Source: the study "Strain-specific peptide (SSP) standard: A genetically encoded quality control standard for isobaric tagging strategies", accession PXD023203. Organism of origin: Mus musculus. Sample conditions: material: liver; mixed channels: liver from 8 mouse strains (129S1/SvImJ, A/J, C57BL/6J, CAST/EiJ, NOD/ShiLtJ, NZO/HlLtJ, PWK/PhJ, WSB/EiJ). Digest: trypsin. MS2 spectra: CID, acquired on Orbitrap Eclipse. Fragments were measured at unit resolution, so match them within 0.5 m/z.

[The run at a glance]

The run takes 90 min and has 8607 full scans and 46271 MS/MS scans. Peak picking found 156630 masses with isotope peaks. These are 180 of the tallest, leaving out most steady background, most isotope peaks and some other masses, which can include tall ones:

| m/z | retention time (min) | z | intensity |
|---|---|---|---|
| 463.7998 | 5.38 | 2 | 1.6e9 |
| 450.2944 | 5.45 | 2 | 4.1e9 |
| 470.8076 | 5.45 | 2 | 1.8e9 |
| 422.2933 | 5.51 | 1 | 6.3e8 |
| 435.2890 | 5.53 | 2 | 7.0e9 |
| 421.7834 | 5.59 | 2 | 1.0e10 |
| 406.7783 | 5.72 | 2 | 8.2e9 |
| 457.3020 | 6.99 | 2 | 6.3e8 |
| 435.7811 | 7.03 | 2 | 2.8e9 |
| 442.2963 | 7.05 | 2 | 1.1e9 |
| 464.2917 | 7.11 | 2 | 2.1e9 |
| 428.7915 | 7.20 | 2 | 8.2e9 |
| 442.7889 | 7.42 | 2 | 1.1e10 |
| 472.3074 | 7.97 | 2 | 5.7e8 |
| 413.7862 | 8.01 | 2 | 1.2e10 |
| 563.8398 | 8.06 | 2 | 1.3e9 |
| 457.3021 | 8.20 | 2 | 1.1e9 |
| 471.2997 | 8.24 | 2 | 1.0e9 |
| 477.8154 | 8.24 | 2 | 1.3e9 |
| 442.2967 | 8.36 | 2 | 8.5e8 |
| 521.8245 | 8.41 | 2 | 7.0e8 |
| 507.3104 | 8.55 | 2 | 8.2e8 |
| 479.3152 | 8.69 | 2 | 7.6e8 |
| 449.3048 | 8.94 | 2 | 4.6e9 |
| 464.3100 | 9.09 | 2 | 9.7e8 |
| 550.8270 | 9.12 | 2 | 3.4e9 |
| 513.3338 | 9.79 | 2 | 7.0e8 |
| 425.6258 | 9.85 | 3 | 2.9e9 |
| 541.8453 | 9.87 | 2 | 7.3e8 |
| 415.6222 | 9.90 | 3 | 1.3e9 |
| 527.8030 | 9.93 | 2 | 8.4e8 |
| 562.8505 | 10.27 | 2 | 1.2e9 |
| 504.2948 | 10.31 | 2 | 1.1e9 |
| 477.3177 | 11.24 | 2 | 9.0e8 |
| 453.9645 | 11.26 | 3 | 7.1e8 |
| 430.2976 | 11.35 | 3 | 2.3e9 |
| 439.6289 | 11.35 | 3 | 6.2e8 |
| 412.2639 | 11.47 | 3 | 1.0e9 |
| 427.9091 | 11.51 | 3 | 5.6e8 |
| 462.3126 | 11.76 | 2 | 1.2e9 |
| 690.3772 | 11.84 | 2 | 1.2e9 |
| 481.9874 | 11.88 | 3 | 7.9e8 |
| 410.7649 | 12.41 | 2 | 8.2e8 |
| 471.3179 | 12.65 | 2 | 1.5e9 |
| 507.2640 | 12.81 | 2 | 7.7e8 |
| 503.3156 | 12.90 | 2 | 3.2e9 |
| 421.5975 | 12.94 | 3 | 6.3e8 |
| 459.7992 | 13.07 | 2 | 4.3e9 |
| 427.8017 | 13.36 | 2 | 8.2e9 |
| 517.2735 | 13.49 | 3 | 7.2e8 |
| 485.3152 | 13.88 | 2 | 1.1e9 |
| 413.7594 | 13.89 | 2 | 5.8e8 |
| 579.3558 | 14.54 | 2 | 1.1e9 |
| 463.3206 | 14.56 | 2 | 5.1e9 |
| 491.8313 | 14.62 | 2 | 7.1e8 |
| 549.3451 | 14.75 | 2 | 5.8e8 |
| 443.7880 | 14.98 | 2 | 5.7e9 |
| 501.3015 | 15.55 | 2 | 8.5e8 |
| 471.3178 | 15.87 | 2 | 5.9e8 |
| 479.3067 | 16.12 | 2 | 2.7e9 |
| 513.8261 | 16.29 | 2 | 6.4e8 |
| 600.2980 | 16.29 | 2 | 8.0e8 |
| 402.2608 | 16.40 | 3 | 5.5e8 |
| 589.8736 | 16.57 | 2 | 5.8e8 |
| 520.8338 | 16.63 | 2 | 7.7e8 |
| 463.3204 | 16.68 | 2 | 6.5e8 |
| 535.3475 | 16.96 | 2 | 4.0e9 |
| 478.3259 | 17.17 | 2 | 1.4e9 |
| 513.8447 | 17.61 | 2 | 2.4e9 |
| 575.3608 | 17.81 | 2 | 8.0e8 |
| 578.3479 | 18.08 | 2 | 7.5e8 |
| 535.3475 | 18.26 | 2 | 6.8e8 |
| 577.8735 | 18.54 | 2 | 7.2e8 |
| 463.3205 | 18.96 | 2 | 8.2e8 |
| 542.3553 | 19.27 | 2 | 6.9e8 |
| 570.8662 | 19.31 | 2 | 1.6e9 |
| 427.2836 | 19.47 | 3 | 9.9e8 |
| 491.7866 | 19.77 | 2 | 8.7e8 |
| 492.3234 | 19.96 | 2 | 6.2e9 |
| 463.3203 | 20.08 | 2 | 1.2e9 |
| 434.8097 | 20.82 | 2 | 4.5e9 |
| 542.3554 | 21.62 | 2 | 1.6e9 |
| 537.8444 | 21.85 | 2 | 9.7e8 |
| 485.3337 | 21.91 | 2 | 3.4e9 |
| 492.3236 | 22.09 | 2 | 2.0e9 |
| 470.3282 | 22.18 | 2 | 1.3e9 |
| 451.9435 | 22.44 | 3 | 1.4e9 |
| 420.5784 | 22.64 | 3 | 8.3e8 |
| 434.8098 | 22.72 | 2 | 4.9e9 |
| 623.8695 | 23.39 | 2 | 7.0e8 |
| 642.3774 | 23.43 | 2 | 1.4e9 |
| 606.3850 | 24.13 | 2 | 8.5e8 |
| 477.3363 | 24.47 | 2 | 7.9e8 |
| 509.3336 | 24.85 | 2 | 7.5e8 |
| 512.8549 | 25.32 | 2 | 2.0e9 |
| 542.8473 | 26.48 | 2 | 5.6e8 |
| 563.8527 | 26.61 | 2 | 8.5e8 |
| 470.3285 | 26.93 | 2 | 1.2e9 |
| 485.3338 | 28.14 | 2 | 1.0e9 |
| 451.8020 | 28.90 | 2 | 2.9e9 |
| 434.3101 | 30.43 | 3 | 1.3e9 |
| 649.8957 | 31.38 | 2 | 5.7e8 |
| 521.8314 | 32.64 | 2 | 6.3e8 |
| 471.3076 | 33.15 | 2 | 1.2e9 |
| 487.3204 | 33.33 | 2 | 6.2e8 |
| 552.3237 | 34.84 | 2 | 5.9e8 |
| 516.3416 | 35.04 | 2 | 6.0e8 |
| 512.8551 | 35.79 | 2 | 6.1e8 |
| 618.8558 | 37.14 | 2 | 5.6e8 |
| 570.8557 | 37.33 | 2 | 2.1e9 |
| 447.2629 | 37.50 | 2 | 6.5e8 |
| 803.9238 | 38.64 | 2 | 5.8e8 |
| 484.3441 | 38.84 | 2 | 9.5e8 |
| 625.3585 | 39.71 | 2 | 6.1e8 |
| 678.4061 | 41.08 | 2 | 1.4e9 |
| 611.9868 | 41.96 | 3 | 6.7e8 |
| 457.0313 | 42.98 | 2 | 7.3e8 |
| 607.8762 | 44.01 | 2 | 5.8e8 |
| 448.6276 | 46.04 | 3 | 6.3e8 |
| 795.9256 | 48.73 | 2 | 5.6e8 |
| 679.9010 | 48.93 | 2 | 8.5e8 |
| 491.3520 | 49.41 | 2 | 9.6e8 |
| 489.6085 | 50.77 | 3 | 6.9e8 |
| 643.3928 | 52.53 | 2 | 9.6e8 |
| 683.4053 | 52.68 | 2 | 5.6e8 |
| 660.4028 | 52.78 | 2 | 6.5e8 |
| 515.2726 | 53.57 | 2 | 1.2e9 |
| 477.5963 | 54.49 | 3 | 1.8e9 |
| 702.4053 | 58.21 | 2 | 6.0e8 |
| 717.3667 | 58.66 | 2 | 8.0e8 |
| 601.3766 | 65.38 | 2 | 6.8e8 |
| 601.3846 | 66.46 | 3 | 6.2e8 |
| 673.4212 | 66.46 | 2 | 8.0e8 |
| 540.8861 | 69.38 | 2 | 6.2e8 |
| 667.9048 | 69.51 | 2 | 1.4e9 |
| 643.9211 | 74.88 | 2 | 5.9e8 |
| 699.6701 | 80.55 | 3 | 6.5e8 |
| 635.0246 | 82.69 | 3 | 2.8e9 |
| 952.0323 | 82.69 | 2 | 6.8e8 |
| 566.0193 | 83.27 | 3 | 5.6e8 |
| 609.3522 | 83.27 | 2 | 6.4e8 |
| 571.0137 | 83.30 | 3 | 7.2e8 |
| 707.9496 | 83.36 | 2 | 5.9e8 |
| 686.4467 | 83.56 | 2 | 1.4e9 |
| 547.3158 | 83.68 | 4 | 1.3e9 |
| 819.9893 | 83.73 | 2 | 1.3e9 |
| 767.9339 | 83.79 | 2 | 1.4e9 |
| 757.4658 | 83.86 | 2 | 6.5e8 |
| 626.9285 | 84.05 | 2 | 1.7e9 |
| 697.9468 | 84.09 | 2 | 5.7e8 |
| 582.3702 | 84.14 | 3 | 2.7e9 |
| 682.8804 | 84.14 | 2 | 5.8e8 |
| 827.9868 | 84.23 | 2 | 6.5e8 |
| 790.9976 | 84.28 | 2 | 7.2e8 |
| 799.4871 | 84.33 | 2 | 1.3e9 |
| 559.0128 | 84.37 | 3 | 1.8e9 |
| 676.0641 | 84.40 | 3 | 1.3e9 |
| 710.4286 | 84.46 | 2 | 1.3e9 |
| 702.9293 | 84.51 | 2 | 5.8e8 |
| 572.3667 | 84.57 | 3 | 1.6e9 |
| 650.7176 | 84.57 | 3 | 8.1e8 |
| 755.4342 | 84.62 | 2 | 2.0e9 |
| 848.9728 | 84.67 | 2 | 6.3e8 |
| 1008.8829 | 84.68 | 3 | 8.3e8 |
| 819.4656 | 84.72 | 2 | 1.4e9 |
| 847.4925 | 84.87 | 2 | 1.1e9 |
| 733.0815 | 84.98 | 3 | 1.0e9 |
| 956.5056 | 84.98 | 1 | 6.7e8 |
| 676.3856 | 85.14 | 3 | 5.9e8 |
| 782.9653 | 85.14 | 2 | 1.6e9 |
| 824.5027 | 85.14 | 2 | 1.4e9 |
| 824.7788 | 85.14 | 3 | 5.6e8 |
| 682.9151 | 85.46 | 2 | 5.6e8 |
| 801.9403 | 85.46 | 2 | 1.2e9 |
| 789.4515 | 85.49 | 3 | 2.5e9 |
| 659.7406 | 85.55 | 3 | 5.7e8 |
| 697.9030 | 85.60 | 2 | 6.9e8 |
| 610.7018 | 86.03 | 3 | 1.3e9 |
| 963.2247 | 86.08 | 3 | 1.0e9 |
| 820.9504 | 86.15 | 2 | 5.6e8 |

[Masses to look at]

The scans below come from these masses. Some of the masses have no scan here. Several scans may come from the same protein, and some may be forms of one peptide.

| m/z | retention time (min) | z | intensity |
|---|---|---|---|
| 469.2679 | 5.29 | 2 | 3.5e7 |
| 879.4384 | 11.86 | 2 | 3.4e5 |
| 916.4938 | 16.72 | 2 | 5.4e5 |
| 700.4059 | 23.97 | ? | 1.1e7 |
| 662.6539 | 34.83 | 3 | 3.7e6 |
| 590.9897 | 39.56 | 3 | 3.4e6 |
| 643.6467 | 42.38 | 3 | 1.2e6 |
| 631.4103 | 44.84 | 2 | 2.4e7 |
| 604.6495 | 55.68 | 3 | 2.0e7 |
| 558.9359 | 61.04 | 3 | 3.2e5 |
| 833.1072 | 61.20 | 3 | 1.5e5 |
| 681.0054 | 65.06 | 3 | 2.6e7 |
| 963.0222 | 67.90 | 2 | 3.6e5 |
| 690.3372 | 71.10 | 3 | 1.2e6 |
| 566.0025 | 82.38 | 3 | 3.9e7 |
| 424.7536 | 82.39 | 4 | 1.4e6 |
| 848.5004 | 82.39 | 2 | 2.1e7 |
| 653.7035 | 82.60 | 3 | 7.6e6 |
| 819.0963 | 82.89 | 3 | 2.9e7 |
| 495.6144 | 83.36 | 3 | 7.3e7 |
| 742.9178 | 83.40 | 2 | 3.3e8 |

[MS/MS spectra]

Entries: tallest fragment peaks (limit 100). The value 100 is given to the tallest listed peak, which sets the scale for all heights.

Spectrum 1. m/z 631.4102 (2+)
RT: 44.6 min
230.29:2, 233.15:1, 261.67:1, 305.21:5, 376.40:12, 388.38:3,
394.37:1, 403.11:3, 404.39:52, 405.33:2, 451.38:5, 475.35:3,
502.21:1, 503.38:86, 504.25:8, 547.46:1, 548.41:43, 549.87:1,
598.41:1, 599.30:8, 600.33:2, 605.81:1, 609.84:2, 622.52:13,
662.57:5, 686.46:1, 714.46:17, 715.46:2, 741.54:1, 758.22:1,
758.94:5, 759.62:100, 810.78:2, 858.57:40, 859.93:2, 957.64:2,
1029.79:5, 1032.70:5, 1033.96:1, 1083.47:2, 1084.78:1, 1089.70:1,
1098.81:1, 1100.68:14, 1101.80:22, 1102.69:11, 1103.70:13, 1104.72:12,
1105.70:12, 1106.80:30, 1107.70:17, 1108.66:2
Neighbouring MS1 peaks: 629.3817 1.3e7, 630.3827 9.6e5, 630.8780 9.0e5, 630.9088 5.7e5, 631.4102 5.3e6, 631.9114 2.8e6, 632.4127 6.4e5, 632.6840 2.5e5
What it could be:
1. (tmtpro)-VVPGPGK(tmtpro) (prob. 0.80)
2. (tmtpro)-VVPGGPK(tmtpro) (prob. 0.15)
Fragment annotation (top candidate):
mz,ion
451.38,y1
662.57,y4
759.62,y5
858.57,y6
404.39,b1
503.38,b2
376.40,a1
475.35,a2
622.52,precursor-18^2
405.33,b1 M+1
504.25,b2 M+1

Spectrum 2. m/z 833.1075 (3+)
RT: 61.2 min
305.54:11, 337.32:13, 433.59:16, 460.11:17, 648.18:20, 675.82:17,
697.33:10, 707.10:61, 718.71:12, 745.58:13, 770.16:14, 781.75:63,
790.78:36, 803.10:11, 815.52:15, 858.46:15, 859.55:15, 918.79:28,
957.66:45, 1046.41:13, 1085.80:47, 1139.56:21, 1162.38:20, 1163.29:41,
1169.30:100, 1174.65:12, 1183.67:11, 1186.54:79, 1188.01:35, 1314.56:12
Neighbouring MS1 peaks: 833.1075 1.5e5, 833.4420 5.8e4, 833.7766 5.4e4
What it could be:
1. (tmtpro)-QNQQDQHQTQVLEQSILR (prob. 0.99)
Fragment annotation:
mz,ion
745.58,y6
858.46,y7
957.66,y8
1085.80,y9
1186.54,y10
790.78,y13^2
433.59,b1
918.79,b5
460.11,b5^2
1046.41,b6
1183.67,b7
707.10,b9^2
1162.38,b17^2
781.75,y13-18^2

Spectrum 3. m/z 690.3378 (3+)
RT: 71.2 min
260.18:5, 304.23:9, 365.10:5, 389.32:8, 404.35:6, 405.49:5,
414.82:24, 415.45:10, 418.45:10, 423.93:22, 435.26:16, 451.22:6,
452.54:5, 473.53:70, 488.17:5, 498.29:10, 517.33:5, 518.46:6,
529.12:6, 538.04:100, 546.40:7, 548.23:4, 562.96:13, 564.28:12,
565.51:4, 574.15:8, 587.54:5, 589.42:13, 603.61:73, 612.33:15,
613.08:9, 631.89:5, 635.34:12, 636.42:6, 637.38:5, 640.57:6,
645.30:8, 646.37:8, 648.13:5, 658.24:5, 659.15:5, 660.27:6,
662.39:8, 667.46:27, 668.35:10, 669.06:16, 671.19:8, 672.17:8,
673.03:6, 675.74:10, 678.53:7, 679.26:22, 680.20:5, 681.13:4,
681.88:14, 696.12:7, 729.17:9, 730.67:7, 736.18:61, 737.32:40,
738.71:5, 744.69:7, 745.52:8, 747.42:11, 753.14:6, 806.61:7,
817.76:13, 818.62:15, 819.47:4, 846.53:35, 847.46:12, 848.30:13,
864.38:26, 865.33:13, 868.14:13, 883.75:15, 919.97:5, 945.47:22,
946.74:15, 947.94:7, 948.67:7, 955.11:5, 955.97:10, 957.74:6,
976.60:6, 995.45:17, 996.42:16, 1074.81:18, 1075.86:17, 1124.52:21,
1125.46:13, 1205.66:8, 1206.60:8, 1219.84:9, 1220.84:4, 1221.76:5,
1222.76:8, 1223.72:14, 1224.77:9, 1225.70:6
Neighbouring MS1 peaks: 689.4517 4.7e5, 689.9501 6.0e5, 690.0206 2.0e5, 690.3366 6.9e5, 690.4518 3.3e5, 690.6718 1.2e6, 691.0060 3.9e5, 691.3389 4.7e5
What it could be:
1. (tmtpro)-IQGGSVVEMQGDEMT(fo)R (prob. 0.90)
Fragment annotation:
mz,ion
304.23,y2
435.26,y3
564.28,y4
679.26,y5
736.18,y6
864.38,y7
995.45,y8
498.29,y8^2
1124.52,y9
562.96,y9^2
1223.72,y10
612.33,y10^2
418.45,b1
546.40,b2
747.42,b5
846.53,b6
945.47,b7
473.53,b7^2
1074.81,b8
538.04,b8^2
1205.66,b9
667.46,b10^2
883.75,b14^2
518.46,a2
603.61,b9^2 or b3
680.20,y5 M+1
847.46,b6 M+1
865.33,y7 M+1
1125.46,y9 M+1
1224.77,y10 M+1

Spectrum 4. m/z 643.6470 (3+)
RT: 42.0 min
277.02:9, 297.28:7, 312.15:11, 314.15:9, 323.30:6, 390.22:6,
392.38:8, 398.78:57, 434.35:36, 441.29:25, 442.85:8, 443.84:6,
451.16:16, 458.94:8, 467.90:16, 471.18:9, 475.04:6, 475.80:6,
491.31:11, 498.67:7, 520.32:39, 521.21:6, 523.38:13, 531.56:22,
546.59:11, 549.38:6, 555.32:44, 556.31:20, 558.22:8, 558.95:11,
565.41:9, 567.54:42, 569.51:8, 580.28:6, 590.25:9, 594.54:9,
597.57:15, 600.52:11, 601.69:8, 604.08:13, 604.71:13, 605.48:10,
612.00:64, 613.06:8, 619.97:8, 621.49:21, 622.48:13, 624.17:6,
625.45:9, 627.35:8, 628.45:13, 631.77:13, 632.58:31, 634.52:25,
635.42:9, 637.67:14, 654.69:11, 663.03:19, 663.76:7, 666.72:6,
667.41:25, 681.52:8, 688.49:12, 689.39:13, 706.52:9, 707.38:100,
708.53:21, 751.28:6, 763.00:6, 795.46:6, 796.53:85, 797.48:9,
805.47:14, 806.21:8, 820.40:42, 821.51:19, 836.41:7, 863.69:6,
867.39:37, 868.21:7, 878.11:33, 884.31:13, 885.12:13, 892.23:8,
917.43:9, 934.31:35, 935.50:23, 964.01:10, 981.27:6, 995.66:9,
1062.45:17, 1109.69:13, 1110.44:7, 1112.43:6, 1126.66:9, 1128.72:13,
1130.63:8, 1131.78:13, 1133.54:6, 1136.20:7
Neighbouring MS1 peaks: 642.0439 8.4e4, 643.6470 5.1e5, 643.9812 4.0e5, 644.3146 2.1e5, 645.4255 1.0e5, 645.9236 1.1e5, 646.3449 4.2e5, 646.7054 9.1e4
What it could be:
1. (tmtpro)-SQFEAQNICYEHR (prob. 0.99)
Fragment annotation:
mz,ion
312.15,y2
441.29,y3
707.38,y5
820.40,y6
934.31,y7
467.90,y7^2
1062.45,y8
1133.54,y9
567.54,y9^2
631.77,y10^2
392.38,b1
520.32,b2
667.41,b3
796.53,b4
867.39,b5
995.66,b6
1109.69,b7
555.32,b7^2
612.00,b8^2
878.11,b12^2
521.21,b2 M+1
708.53,y5 M+1
797.48,b4 M+1
821.51,y6 M+1
868.21,b5 M+1
935.50,y7 M+1

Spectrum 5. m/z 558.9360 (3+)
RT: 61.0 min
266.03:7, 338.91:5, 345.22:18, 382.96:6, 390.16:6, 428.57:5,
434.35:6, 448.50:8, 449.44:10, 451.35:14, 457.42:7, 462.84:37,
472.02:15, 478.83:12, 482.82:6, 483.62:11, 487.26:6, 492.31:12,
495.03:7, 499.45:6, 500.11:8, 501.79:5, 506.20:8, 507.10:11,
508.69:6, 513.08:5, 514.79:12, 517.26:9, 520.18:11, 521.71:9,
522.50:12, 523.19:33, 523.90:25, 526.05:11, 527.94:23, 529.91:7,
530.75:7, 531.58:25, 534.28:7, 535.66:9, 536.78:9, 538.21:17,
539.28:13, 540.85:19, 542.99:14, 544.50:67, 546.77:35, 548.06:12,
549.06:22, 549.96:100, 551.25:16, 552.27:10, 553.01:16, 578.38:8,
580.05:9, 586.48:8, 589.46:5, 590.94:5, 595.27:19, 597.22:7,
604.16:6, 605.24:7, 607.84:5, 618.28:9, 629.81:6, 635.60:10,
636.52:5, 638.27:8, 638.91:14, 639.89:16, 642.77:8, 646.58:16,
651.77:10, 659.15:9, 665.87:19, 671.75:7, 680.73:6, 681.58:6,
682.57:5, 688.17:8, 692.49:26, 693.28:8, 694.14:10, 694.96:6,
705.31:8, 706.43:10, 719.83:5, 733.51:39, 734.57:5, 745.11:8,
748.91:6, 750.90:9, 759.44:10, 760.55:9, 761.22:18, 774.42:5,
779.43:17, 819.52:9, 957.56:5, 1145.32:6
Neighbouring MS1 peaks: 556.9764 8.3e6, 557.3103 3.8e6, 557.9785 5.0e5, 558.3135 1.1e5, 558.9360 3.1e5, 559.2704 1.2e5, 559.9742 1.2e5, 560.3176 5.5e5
What it could be:
1. (tmtpro)-EEESYSDWGLR (prob. 0.90)
Fragment annotation:
mz,ion
345.22,y3
531.58,y4
646.58,y5
733.51,y6
492.31,y8^2
434.35,b1
692.49,b3
779.43,b4
472.02,b5^2
665.87,b8^2
750.90,b10^2
462.84,b5-18^2
734.57,y6 M+1

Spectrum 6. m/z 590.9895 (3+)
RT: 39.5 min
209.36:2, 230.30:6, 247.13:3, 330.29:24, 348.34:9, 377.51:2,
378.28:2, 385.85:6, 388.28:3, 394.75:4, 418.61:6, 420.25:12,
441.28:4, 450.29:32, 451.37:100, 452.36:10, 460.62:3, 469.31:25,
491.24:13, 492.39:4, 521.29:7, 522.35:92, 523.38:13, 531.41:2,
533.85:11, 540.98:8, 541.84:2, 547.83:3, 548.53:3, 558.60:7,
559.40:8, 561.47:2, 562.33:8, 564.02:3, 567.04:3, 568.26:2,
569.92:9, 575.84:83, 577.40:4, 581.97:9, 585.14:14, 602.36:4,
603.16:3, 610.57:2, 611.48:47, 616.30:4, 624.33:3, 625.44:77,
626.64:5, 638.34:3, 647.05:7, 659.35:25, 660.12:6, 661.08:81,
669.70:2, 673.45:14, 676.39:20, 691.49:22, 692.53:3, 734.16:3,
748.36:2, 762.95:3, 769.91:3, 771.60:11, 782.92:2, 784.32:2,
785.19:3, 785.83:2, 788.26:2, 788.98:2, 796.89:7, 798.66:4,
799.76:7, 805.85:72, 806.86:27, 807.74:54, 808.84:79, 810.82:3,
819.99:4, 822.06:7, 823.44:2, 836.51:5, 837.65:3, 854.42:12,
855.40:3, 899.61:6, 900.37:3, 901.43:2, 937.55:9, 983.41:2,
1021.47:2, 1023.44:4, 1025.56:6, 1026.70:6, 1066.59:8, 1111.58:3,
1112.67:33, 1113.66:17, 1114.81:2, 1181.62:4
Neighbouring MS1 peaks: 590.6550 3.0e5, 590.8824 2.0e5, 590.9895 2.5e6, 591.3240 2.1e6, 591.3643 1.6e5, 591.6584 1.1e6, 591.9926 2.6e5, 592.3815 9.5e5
What it could be:
1. (tmtpro)-DAVTYT(fo)EHAK(tmtpro) (prob. 0.90)
Fragment annotation:
mz,ion
451.37,y1
522.35,y2
659.35,y3
330.29,y3^2
540.98,y6^2
1181.62,y7
676.39,y9^2
420.25,b1
491.24,b2
691.49,b4
854.42,b5
983.41,b6
1112.67,b7
625.44,b8^2
661.08,b9^2
450.29,y5-18^2
673.45,b4-18
562.33,a3
585.14,precursor-18^3
452.36,y1 M+1
523.38,y2 M+1
692.53,b4 M+1
855.40,b5 M+1
1113.66,b7 M+1

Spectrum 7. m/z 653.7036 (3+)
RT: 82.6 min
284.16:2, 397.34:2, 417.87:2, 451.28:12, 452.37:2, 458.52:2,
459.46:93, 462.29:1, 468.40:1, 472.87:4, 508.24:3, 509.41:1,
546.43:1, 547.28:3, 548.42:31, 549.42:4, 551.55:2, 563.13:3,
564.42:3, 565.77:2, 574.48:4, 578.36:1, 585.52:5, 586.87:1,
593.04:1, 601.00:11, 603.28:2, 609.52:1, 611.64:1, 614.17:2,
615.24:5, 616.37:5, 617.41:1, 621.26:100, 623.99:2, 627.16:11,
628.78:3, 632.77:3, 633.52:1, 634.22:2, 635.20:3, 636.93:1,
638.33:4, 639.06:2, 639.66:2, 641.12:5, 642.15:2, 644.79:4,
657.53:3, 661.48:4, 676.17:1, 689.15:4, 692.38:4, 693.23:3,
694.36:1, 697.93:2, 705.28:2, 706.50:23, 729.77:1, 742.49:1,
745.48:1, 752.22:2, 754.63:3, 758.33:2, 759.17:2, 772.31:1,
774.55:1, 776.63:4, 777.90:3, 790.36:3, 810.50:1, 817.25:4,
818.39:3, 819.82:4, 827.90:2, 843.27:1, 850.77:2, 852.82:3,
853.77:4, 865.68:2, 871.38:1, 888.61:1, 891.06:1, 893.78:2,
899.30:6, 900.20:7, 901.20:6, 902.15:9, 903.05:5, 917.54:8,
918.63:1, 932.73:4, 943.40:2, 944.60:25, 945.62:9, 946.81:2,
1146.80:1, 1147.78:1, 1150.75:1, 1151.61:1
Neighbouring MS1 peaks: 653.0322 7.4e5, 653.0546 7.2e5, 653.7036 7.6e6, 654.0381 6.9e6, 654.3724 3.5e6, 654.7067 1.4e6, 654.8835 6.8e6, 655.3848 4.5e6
What it could be:
1. (tmtpro)-RIPYT(ph)PGEIPK(tmtpro) (prob. 0.99)
Fragment annotation:
mz,ion
451.28,y1
548.42,y2
661.48,y3
944.60,y6
472.87,y6^2
574.48,b2
585.52,b7^2
706.50,b9^2
917.54,b5-98
459.46,b5-98^2
601.00,b8-98^2
657.53,b9-98^2
621.26,precursor-98^3
452.37,y1 M+1
549.42,y2 M+1
918.63,b5-98 M+1
945.62,y6 M+1

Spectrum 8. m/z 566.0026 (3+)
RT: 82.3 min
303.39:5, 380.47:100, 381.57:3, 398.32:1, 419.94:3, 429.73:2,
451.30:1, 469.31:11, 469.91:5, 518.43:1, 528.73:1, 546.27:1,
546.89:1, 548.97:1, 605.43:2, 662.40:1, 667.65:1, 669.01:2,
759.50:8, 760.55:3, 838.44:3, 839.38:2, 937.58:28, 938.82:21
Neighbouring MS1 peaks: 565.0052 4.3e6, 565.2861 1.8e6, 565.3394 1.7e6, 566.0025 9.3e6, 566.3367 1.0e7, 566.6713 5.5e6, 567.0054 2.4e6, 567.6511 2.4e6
What it could be:
1. (tmtpro)-ATDFVVPGPGK(tmtpro) (prob. 0.99)
Fragment annotation:
mz,ion
451.30,y1
605.43,y3
303.39,y3^2
662.40,y4
759.50,y5
380.47,y5^2
429.73,y6^2
838.44,b5
419.94,b5^2
937.58,b6
469.31,b6^2
760.55,y5 M+1
839.38,b5 M+1

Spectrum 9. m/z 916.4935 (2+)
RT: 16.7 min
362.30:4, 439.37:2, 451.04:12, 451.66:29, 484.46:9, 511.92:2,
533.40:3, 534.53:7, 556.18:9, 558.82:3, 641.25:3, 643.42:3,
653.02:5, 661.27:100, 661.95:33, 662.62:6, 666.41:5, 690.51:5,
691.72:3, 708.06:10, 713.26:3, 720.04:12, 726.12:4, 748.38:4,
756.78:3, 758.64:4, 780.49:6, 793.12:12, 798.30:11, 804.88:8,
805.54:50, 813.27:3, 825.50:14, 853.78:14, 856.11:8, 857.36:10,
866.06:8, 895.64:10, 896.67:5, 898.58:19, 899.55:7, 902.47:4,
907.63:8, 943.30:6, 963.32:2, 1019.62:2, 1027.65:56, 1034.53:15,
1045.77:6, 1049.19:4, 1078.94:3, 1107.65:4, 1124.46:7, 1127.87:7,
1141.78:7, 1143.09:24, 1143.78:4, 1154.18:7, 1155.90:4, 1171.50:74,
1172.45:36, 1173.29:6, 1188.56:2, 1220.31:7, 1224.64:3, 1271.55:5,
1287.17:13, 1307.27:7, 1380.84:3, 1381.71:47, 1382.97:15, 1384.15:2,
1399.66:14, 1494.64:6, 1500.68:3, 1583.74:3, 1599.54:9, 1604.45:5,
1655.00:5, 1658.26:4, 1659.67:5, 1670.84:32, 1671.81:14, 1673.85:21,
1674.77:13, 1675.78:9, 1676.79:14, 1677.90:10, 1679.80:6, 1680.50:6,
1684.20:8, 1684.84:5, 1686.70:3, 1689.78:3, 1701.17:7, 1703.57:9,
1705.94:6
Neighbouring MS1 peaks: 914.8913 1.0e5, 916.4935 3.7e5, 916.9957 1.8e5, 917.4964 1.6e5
What it could be:
1. (tmtpro)-GAQEDDNHPLK(tmtpro) (prob. 0.99)
Fragment annotation:
mz,ion
451.66,y1
661.27,y3
798.30,y4
1027.65,y6
1399.66,y9
362.30,b1
690.51,b4
805.54,b5
1034.53,b7
1171.50,b8
1381.71,b10
643.42,y3-18
780.49,y4-18
895.64,y5-17
902.47,b6-18
533.40,a3
907.63,precursor-18^2
896.67,y5-17 M+1
1172.45,b8 M+1

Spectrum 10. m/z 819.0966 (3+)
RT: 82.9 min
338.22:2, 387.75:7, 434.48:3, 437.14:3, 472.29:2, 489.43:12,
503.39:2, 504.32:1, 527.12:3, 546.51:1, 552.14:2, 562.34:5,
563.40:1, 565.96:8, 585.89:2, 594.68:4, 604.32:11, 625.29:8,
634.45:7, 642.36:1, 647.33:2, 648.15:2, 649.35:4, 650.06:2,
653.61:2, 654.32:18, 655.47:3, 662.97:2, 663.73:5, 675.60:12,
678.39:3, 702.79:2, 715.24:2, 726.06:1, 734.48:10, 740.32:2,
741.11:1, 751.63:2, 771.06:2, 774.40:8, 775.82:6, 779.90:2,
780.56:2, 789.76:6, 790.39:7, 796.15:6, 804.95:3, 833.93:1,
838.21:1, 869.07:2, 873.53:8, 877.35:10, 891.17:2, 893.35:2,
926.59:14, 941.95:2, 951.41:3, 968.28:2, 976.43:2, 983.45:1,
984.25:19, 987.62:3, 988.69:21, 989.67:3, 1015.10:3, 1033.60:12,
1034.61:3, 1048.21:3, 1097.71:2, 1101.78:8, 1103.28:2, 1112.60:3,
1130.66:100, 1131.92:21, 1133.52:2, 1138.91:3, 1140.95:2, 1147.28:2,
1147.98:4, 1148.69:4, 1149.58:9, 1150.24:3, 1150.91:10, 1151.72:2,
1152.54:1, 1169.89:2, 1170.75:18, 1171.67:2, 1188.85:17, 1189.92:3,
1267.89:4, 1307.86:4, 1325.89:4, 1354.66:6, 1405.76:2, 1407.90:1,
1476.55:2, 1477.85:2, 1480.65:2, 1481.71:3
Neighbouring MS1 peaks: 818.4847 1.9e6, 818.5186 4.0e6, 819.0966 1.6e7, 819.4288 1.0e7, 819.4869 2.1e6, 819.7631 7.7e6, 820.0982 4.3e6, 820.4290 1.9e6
What it could be:
1. (tmtpro)-EQIVVDLSHPGVSADDQVSR (prob. 0.99)
Fragment annotation:
mz,ion
489.43,y4
604.32,y5
877.35,y8
976.43,y9
1033.60,y10
1130.66,y11
565.96,y11^2
1267.89,y12
634.45,y12^2
1354.66,y13
734.48,y14^2
434.48,b1
562.34,b2
675.60,b3
774.40,b4
873.53,b5
988.69,b6
1101.78,b7
1188.85,b8
1325.89,b9
869.07,b14^2
926.59,b15^2
984.25,b16^2
1048.21,b17^2
1170.75,b8-18
1307.86,b9-18
563.40,b2 M+1
989.67,b6 M+1
1034.61,y10 M+1
1189.92,b8 M+1

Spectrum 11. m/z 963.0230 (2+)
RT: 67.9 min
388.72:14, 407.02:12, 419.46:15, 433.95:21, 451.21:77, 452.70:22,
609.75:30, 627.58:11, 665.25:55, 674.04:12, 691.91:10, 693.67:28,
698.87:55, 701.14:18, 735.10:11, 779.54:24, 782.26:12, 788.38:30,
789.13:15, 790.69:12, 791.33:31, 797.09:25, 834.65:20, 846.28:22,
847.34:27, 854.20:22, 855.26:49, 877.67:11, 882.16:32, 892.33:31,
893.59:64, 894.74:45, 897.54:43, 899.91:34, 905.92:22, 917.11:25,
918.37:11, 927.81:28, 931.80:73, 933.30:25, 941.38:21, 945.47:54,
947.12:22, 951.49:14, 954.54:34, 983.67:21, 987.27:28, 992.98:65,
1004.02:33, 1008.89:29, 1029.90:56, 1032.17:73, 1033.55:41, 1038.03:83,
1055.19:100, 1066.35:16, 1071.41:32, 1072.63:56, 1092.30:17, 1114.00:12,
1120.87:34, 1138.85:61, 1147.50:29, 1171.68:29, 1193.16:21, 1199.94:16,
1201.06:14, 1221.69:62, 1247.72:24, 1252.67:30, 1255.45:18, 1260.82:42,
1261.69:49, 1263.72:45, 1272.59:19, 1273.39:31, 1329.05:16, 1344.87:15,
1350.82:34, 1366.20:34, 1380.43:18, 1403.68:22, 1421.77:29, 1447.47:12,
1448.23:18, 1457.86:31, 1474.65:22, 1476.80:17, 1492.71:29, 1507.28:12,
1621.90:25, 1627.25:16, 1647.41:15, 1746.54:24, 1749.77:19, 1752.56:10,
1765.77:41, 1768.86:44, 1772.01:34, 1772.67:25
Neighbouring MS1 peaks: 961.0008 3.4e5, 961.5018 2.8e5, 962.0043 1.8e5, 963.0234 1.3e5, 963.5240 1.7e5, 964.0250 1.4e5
What it could be:
1. (tmtpro)-EAPADEDIDTLK(tmtpro) (prob. 0.90)
Fragment annotation:
mz,ion
451.21,y1
665.25,y3
893.59,y5
1252.67,y8
788.38,b5
1474.65,b11
1403.68,y10-17
894.74,y5 M+1

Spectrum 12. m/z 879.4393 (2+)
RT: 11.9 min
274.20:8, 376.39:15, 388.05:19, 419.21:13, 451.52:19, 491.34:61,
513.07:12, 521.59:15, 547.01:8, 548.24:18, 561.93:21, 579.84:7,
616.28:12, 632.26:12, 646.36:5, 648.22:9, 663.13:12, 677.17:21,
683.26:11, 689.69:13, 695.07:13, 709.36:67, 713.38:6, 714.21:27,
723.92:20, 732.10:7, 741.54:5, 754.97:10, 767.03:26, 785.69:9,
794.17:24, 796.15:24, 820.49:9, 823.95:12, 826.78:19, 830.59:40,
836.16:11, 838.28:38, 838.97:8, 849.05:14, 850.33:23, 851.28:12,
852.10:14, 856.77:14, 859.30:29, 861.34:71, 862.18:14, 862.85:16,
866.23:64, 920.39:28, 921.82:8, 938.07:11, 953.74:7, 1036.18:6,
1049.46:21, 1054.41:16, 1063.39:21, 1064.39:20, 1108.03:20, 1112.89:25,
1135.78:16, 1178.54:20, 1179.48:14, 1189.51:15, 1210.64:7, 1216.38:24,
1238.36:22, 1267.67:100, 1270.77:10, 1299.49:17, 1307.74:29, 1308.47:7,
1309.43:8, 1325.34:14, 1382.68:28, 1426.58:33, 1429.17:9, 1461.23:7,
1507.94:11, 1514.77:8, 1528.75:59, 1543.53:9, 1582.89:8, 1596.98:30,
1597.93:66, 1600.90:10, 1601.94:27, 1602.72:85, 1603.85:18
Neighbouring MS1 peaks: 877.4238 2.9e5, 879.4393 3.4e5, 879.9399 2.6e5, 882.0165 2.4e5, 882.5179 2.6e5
What it could be:
1. (tmtpro)-ADGEQDEEEK(tmtpro) (prob. 0.99)
Fragment annotation:
mz,ion
451.52,y1
709.36,y3
838.28,y4
953.74,y5
1210.64,y7
1267.67,y8
1382.68,y9
376.39,b1
491.34,b2
548.24,b3
677.17,b4
920.39,b6
1049.46,b7
1178.54,b8
1307.74,b9
820.49,y4-18
1179.48,b8 M+1

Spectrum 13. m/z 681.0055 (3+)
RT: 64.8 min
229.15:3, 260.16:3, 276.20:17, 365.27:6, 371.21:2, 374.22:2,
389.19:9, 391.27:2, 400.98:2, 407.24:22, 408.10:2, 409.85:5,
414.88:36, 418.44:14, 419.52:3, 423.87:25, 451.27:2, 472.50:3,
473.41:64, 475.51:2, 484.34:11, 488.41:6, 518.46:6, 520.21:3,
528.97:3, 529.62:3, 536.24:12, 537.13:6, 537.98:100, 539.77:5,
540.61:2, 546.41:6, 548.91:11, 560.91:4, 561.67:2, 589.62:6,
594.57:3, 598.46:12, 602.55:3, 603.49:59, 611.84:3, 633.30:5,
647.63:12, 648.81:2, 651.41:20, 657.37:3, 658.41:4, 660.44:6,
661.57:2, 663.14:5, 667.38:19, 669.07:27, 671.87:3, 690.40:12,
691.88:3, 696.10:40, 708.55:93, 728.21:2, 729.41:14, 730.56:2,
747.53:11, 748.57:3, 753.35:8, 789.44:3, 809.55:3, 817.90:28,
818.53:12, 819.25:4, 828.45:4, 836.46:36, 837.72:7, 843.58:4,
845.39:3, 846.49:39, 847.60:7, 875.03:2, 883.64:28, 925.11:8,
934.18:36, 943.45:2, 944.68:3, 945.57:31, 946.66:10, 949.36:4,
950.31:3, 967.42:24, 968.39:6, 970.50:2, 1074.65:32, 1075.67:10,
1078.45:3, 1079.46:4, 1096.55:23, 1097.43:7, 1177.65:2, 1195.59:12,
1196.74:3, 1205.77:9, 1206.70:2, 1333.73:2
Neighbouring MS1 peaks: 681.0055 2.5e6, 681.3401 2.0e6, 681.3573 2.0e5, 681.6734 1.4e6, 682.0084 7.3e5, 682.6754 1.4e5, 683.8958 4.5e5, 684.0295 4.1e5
Compared with scan 3, this peptide measures about 28.00 Da lighter. The peaks in common include that scan's b6, b7, b7^2, b8, b8^2, b9, b10^2 and b14^2. Moved by the same mass: that scan's y2 to 276.20, y3 to 407.24, y4 to 536.24, y5 to 651.41, y6 to 708.55.
What it could be:
1. (tmtpro)-IQGGSVVEMQGDEMTR (prob. 0.99)
Fragment annotation:
mz,ion
276.20,y2
407.24,y3
536.24,y4
651.41,y5
708.55,y6
836.46,y7
967.42,y8
484.34,y8^2
1096.55,y9
548.91,y9^2
1195.59,y10
598.46,y10^2
647.63,y11^2
418.44,b1
546.41,b2
660.44,b4
747.53,b5
846.49,b6
423.87,b6^2
945.57,b7
473.41,b7^2
1074.65,b8
537.98,b8^2
1205.77,b9
1333.73,b10
667.38,b10^2
696.10,b11^2
817.90,b13^2
883.64,b14^2
934.18,b15^2
389.19,y3-18
633.30,y5-18
690.40,y6-18
1078.45,y9-18
729.41,b5-18
518.46,a2
603.49,b3 or b9^2
408.10,y3 M+1
419.52,b1 M+1
537.13,y4 M+1
661.57,b4 M+1
847.60,b6 M+1
946.66,b7 M+1
968.39,y8 M+1
1075.67,b8 M+1
1097.43,y9 M+1
1196.74,y10 M+1
1206.70,b9 M+1

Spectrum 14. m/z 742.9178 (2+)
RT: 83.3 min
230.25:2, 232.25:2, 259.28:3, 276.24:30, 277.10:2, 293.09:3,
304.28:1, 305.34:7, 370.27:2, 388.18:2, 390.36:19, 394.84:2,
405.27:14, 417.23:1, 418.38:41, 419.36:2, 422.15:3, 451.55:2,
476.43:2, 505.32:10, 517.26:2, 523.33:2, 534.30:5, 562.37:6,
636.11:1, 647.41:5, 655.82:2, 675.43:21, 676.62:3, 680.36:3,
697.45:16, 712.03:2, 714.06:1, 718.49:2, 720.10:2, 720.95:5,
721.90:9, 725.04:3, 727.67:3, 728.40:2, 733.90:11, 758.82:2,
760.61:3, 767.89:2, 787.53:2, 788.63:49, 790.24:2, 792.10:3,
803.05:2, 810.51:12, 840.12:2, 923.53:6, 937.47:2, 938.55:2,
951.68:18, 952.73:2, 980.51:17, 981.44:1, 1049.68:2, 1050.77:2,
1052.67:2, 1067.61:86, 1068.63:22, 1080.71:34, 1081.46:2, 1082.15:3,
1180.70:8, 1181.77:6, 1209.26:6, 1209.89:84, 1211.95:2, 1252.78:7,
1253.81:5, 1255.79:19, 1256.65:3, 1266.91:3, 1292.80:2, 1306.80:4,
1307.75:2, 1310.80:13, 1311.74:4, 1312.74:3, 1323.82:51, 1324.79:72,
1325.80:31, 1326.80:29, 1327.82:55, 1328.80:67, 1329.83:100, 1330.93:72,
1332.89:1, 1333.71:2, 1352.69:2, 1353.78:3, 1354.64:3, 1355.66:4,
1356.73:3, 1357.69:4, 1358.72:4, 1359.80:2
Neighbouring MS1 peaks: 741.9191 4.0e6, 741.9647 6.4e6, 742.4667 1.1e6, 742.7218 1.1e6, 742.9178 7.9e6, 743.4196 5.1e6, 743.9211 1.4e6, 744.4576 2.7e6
What it could be:
1. (tmtpro)-ISGLIYEETR (prob. 0.99)
Fragment annotation:
mz,ion
276.24,y2
405.27,y3
534.30,y4
697.45,y5
810.51,y6
923.53,y7
980.51,y8
1067.61,y9
418.38,b1
505.32,b2
562.37,b3
675.43,b4
788.63,b5
951.68,b6
1080.71,b7
1209.89,b8
1310.80,b9
259.28,y2-17
680.36,y5-17
390.36,a1
760.61,a5
733.90,precursor-18^2
419.36,b1 M+1
676.62,b4 M+1
952.73,b6 M+1
981.44,y8 M+1
1068.63,y9 M+1
1311.74,b9 M+1

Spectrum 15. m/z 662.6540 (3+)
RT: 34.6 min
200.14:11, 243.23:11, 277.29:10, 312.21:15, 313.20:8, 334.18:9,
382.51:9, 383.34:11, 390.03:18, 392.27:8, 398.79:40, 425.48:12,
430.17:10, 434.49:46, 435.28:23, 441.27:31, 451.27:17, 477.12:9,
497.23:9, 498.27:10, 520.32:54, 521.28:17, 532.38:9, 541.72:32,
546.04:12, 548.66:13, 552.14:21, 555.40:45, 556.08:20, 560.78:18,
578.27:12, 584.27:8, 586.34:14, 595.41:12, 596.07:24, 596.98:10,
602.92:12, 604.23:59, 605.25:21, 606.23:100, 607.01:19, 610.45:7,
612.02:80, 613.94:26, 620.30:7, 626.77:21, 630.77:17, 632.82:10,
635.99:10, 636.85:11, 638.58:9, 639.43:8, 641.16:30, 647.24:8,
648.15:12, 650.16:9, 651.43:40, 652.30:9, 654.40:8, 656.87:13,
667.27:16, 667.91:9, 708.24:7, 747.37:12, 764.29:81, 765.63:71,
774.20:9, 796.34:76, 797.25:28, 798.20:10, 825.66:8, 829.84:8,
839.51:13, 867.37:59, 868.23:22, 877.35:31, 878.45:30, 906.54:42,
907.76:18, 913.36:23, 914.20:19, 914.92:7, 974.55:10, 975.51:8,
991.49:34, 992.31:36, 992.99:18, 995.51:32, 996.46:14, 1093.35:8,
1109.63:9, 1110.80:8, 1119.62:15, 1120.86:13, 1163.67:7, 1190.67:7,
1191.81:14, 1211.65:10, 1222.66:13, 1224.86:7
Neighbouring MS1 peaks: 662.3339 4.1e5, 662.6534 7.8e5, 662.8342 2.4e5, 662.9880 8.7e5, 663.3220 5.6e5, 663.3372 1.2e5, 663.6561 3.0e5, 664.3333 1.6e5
Against scan 4, this peptide measures about 57.02 Da heavier. The peaks in common include that scan's b3, b4, b5, b6, b7^2, b8^2, y2 and y3. Moved by the same mass, divided by the ion's charge: scan 4's b12^2 to 906.54, y5 to 764.29, y6 to 877.35, y7 to 991.49, y9 to 1190.67.
What it could be:
1. (tmtpro)-SQFEAQNIC(cam)YEHR (prob. 0.99)
Fragment annotation:
mz,ion
312.21,y2
441.27,y3
604.23,y4
764.29,y5
877.35,y6
991.49,y7
1190.67,y9
596.07,y9^2
392.27,b1
520.32,b2
667.27,b3
796.34,b4
867.37,b5
995.51,b6
498.27,b6^2
555.40,b7^2
1222.66,b8
612.02,b8^2
906.54,b12^2
602.92,b8-18^2
656.87,precursor-18^3
521.28,b2 M+1
605.25,y4 M+1
797.25,b4 M+1
868.23,b5 M+1
996.46,b6 M+1

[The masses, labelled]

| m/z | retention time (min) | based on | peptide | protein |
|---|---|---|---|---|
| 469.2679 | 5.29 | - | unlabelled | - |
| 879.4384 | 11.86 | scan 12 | (tmtpro)-ADGEQDEEEK(tmtpro) | Ccar1 |
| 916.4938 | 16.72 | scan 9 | (tmtpro)-GAQEDDNHPLK(tmtpro) | Cyp2c54 |
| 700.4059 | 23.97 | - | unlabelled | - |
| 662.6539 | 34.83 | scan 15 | (tmtpro)-SQFEAQNIC(cam)YEHR | a variant or close relative of Idh1 |
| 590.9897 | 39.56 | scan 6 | (tmtpro)-DAVTYT(fo)EHAK(tmtpro) | H4c1 |
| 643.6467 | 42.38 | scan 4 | (tmtpro)-SQFEAQNICYEHR | a variant or close relative of Idh1 |
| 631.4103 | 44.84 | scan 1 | (tmtpro)-VVPGPGK(tmtpro) (uncertain) | Idh1, if the peptide is right |
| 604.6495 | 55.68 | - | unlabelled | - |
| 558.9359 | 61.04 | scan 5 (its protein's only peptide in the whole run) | (tmtpro)-EEESYSDWGLR | Pla2g12b (rests on one peptide) |
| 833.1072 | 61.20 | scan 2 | (tmtpro)-QNQQDQHQTQVLEQSILR | Palmd |
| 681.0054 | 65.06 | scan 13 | (tmtpro)-IQGGSVVEMQGDEMTR | Idh1 |
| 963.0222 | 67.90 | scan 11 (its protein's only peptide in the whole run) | (tmtpro)-EAPADEDIDTLK(tmtpro) | Rai14 (rests on one peptide) |
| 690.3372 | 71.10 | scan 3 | (tmtpro)-IQGGSVVEMQGDEMT(fo)R | Idh1 |
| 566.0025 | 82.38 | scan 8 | (tmtpro)-ATDFVVPGPGK(tmtpro) | Idh1 |
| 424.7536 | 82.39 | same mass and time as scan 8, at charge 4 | (tmtpro)-ATDFVVPGPGK(tmtpro) | Idh1 |
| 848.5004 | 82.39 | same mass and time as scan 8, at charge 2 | (tmtpro)-ATDFVVPGPGK(tmtpro) | Idh1 |
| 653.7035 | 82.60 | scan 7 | (tmtpro)-RIPYT(ph)PGEIPK(tmtpro) | Ugdh |
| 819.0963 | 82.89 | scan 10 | (tmtpro)-EQIVVDLSHPGVSADDQVSR | Ugdh |
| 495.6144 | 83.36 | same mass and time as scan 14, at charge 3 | (tmtpro)-ISGLIYEETR | H4c1 |
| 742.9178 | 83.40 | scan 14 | (tmtpro)-ISGLIYEETR | H4c1 |

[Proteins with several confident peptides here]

- Scans 3, 4, 8, 13 and 15: 3 peptides of Isocitrate dehydrogenase [NADP] cytoplasmic (Idh1, O88844) or of its close relatives. Scan 1 may belong here too.
- Scans 6 and 14: 2 peptides of Histone H4 (H4c1, P62806). These scans cover residues 47-56 and 69-78 of its 103 residues.
- Scans 7 and 10: 2 peptides of UDP-glucose 6-dehydrogenase (Ugdh, O70475). These scans cover residues 374-393 and 470-480 of its 493 residues.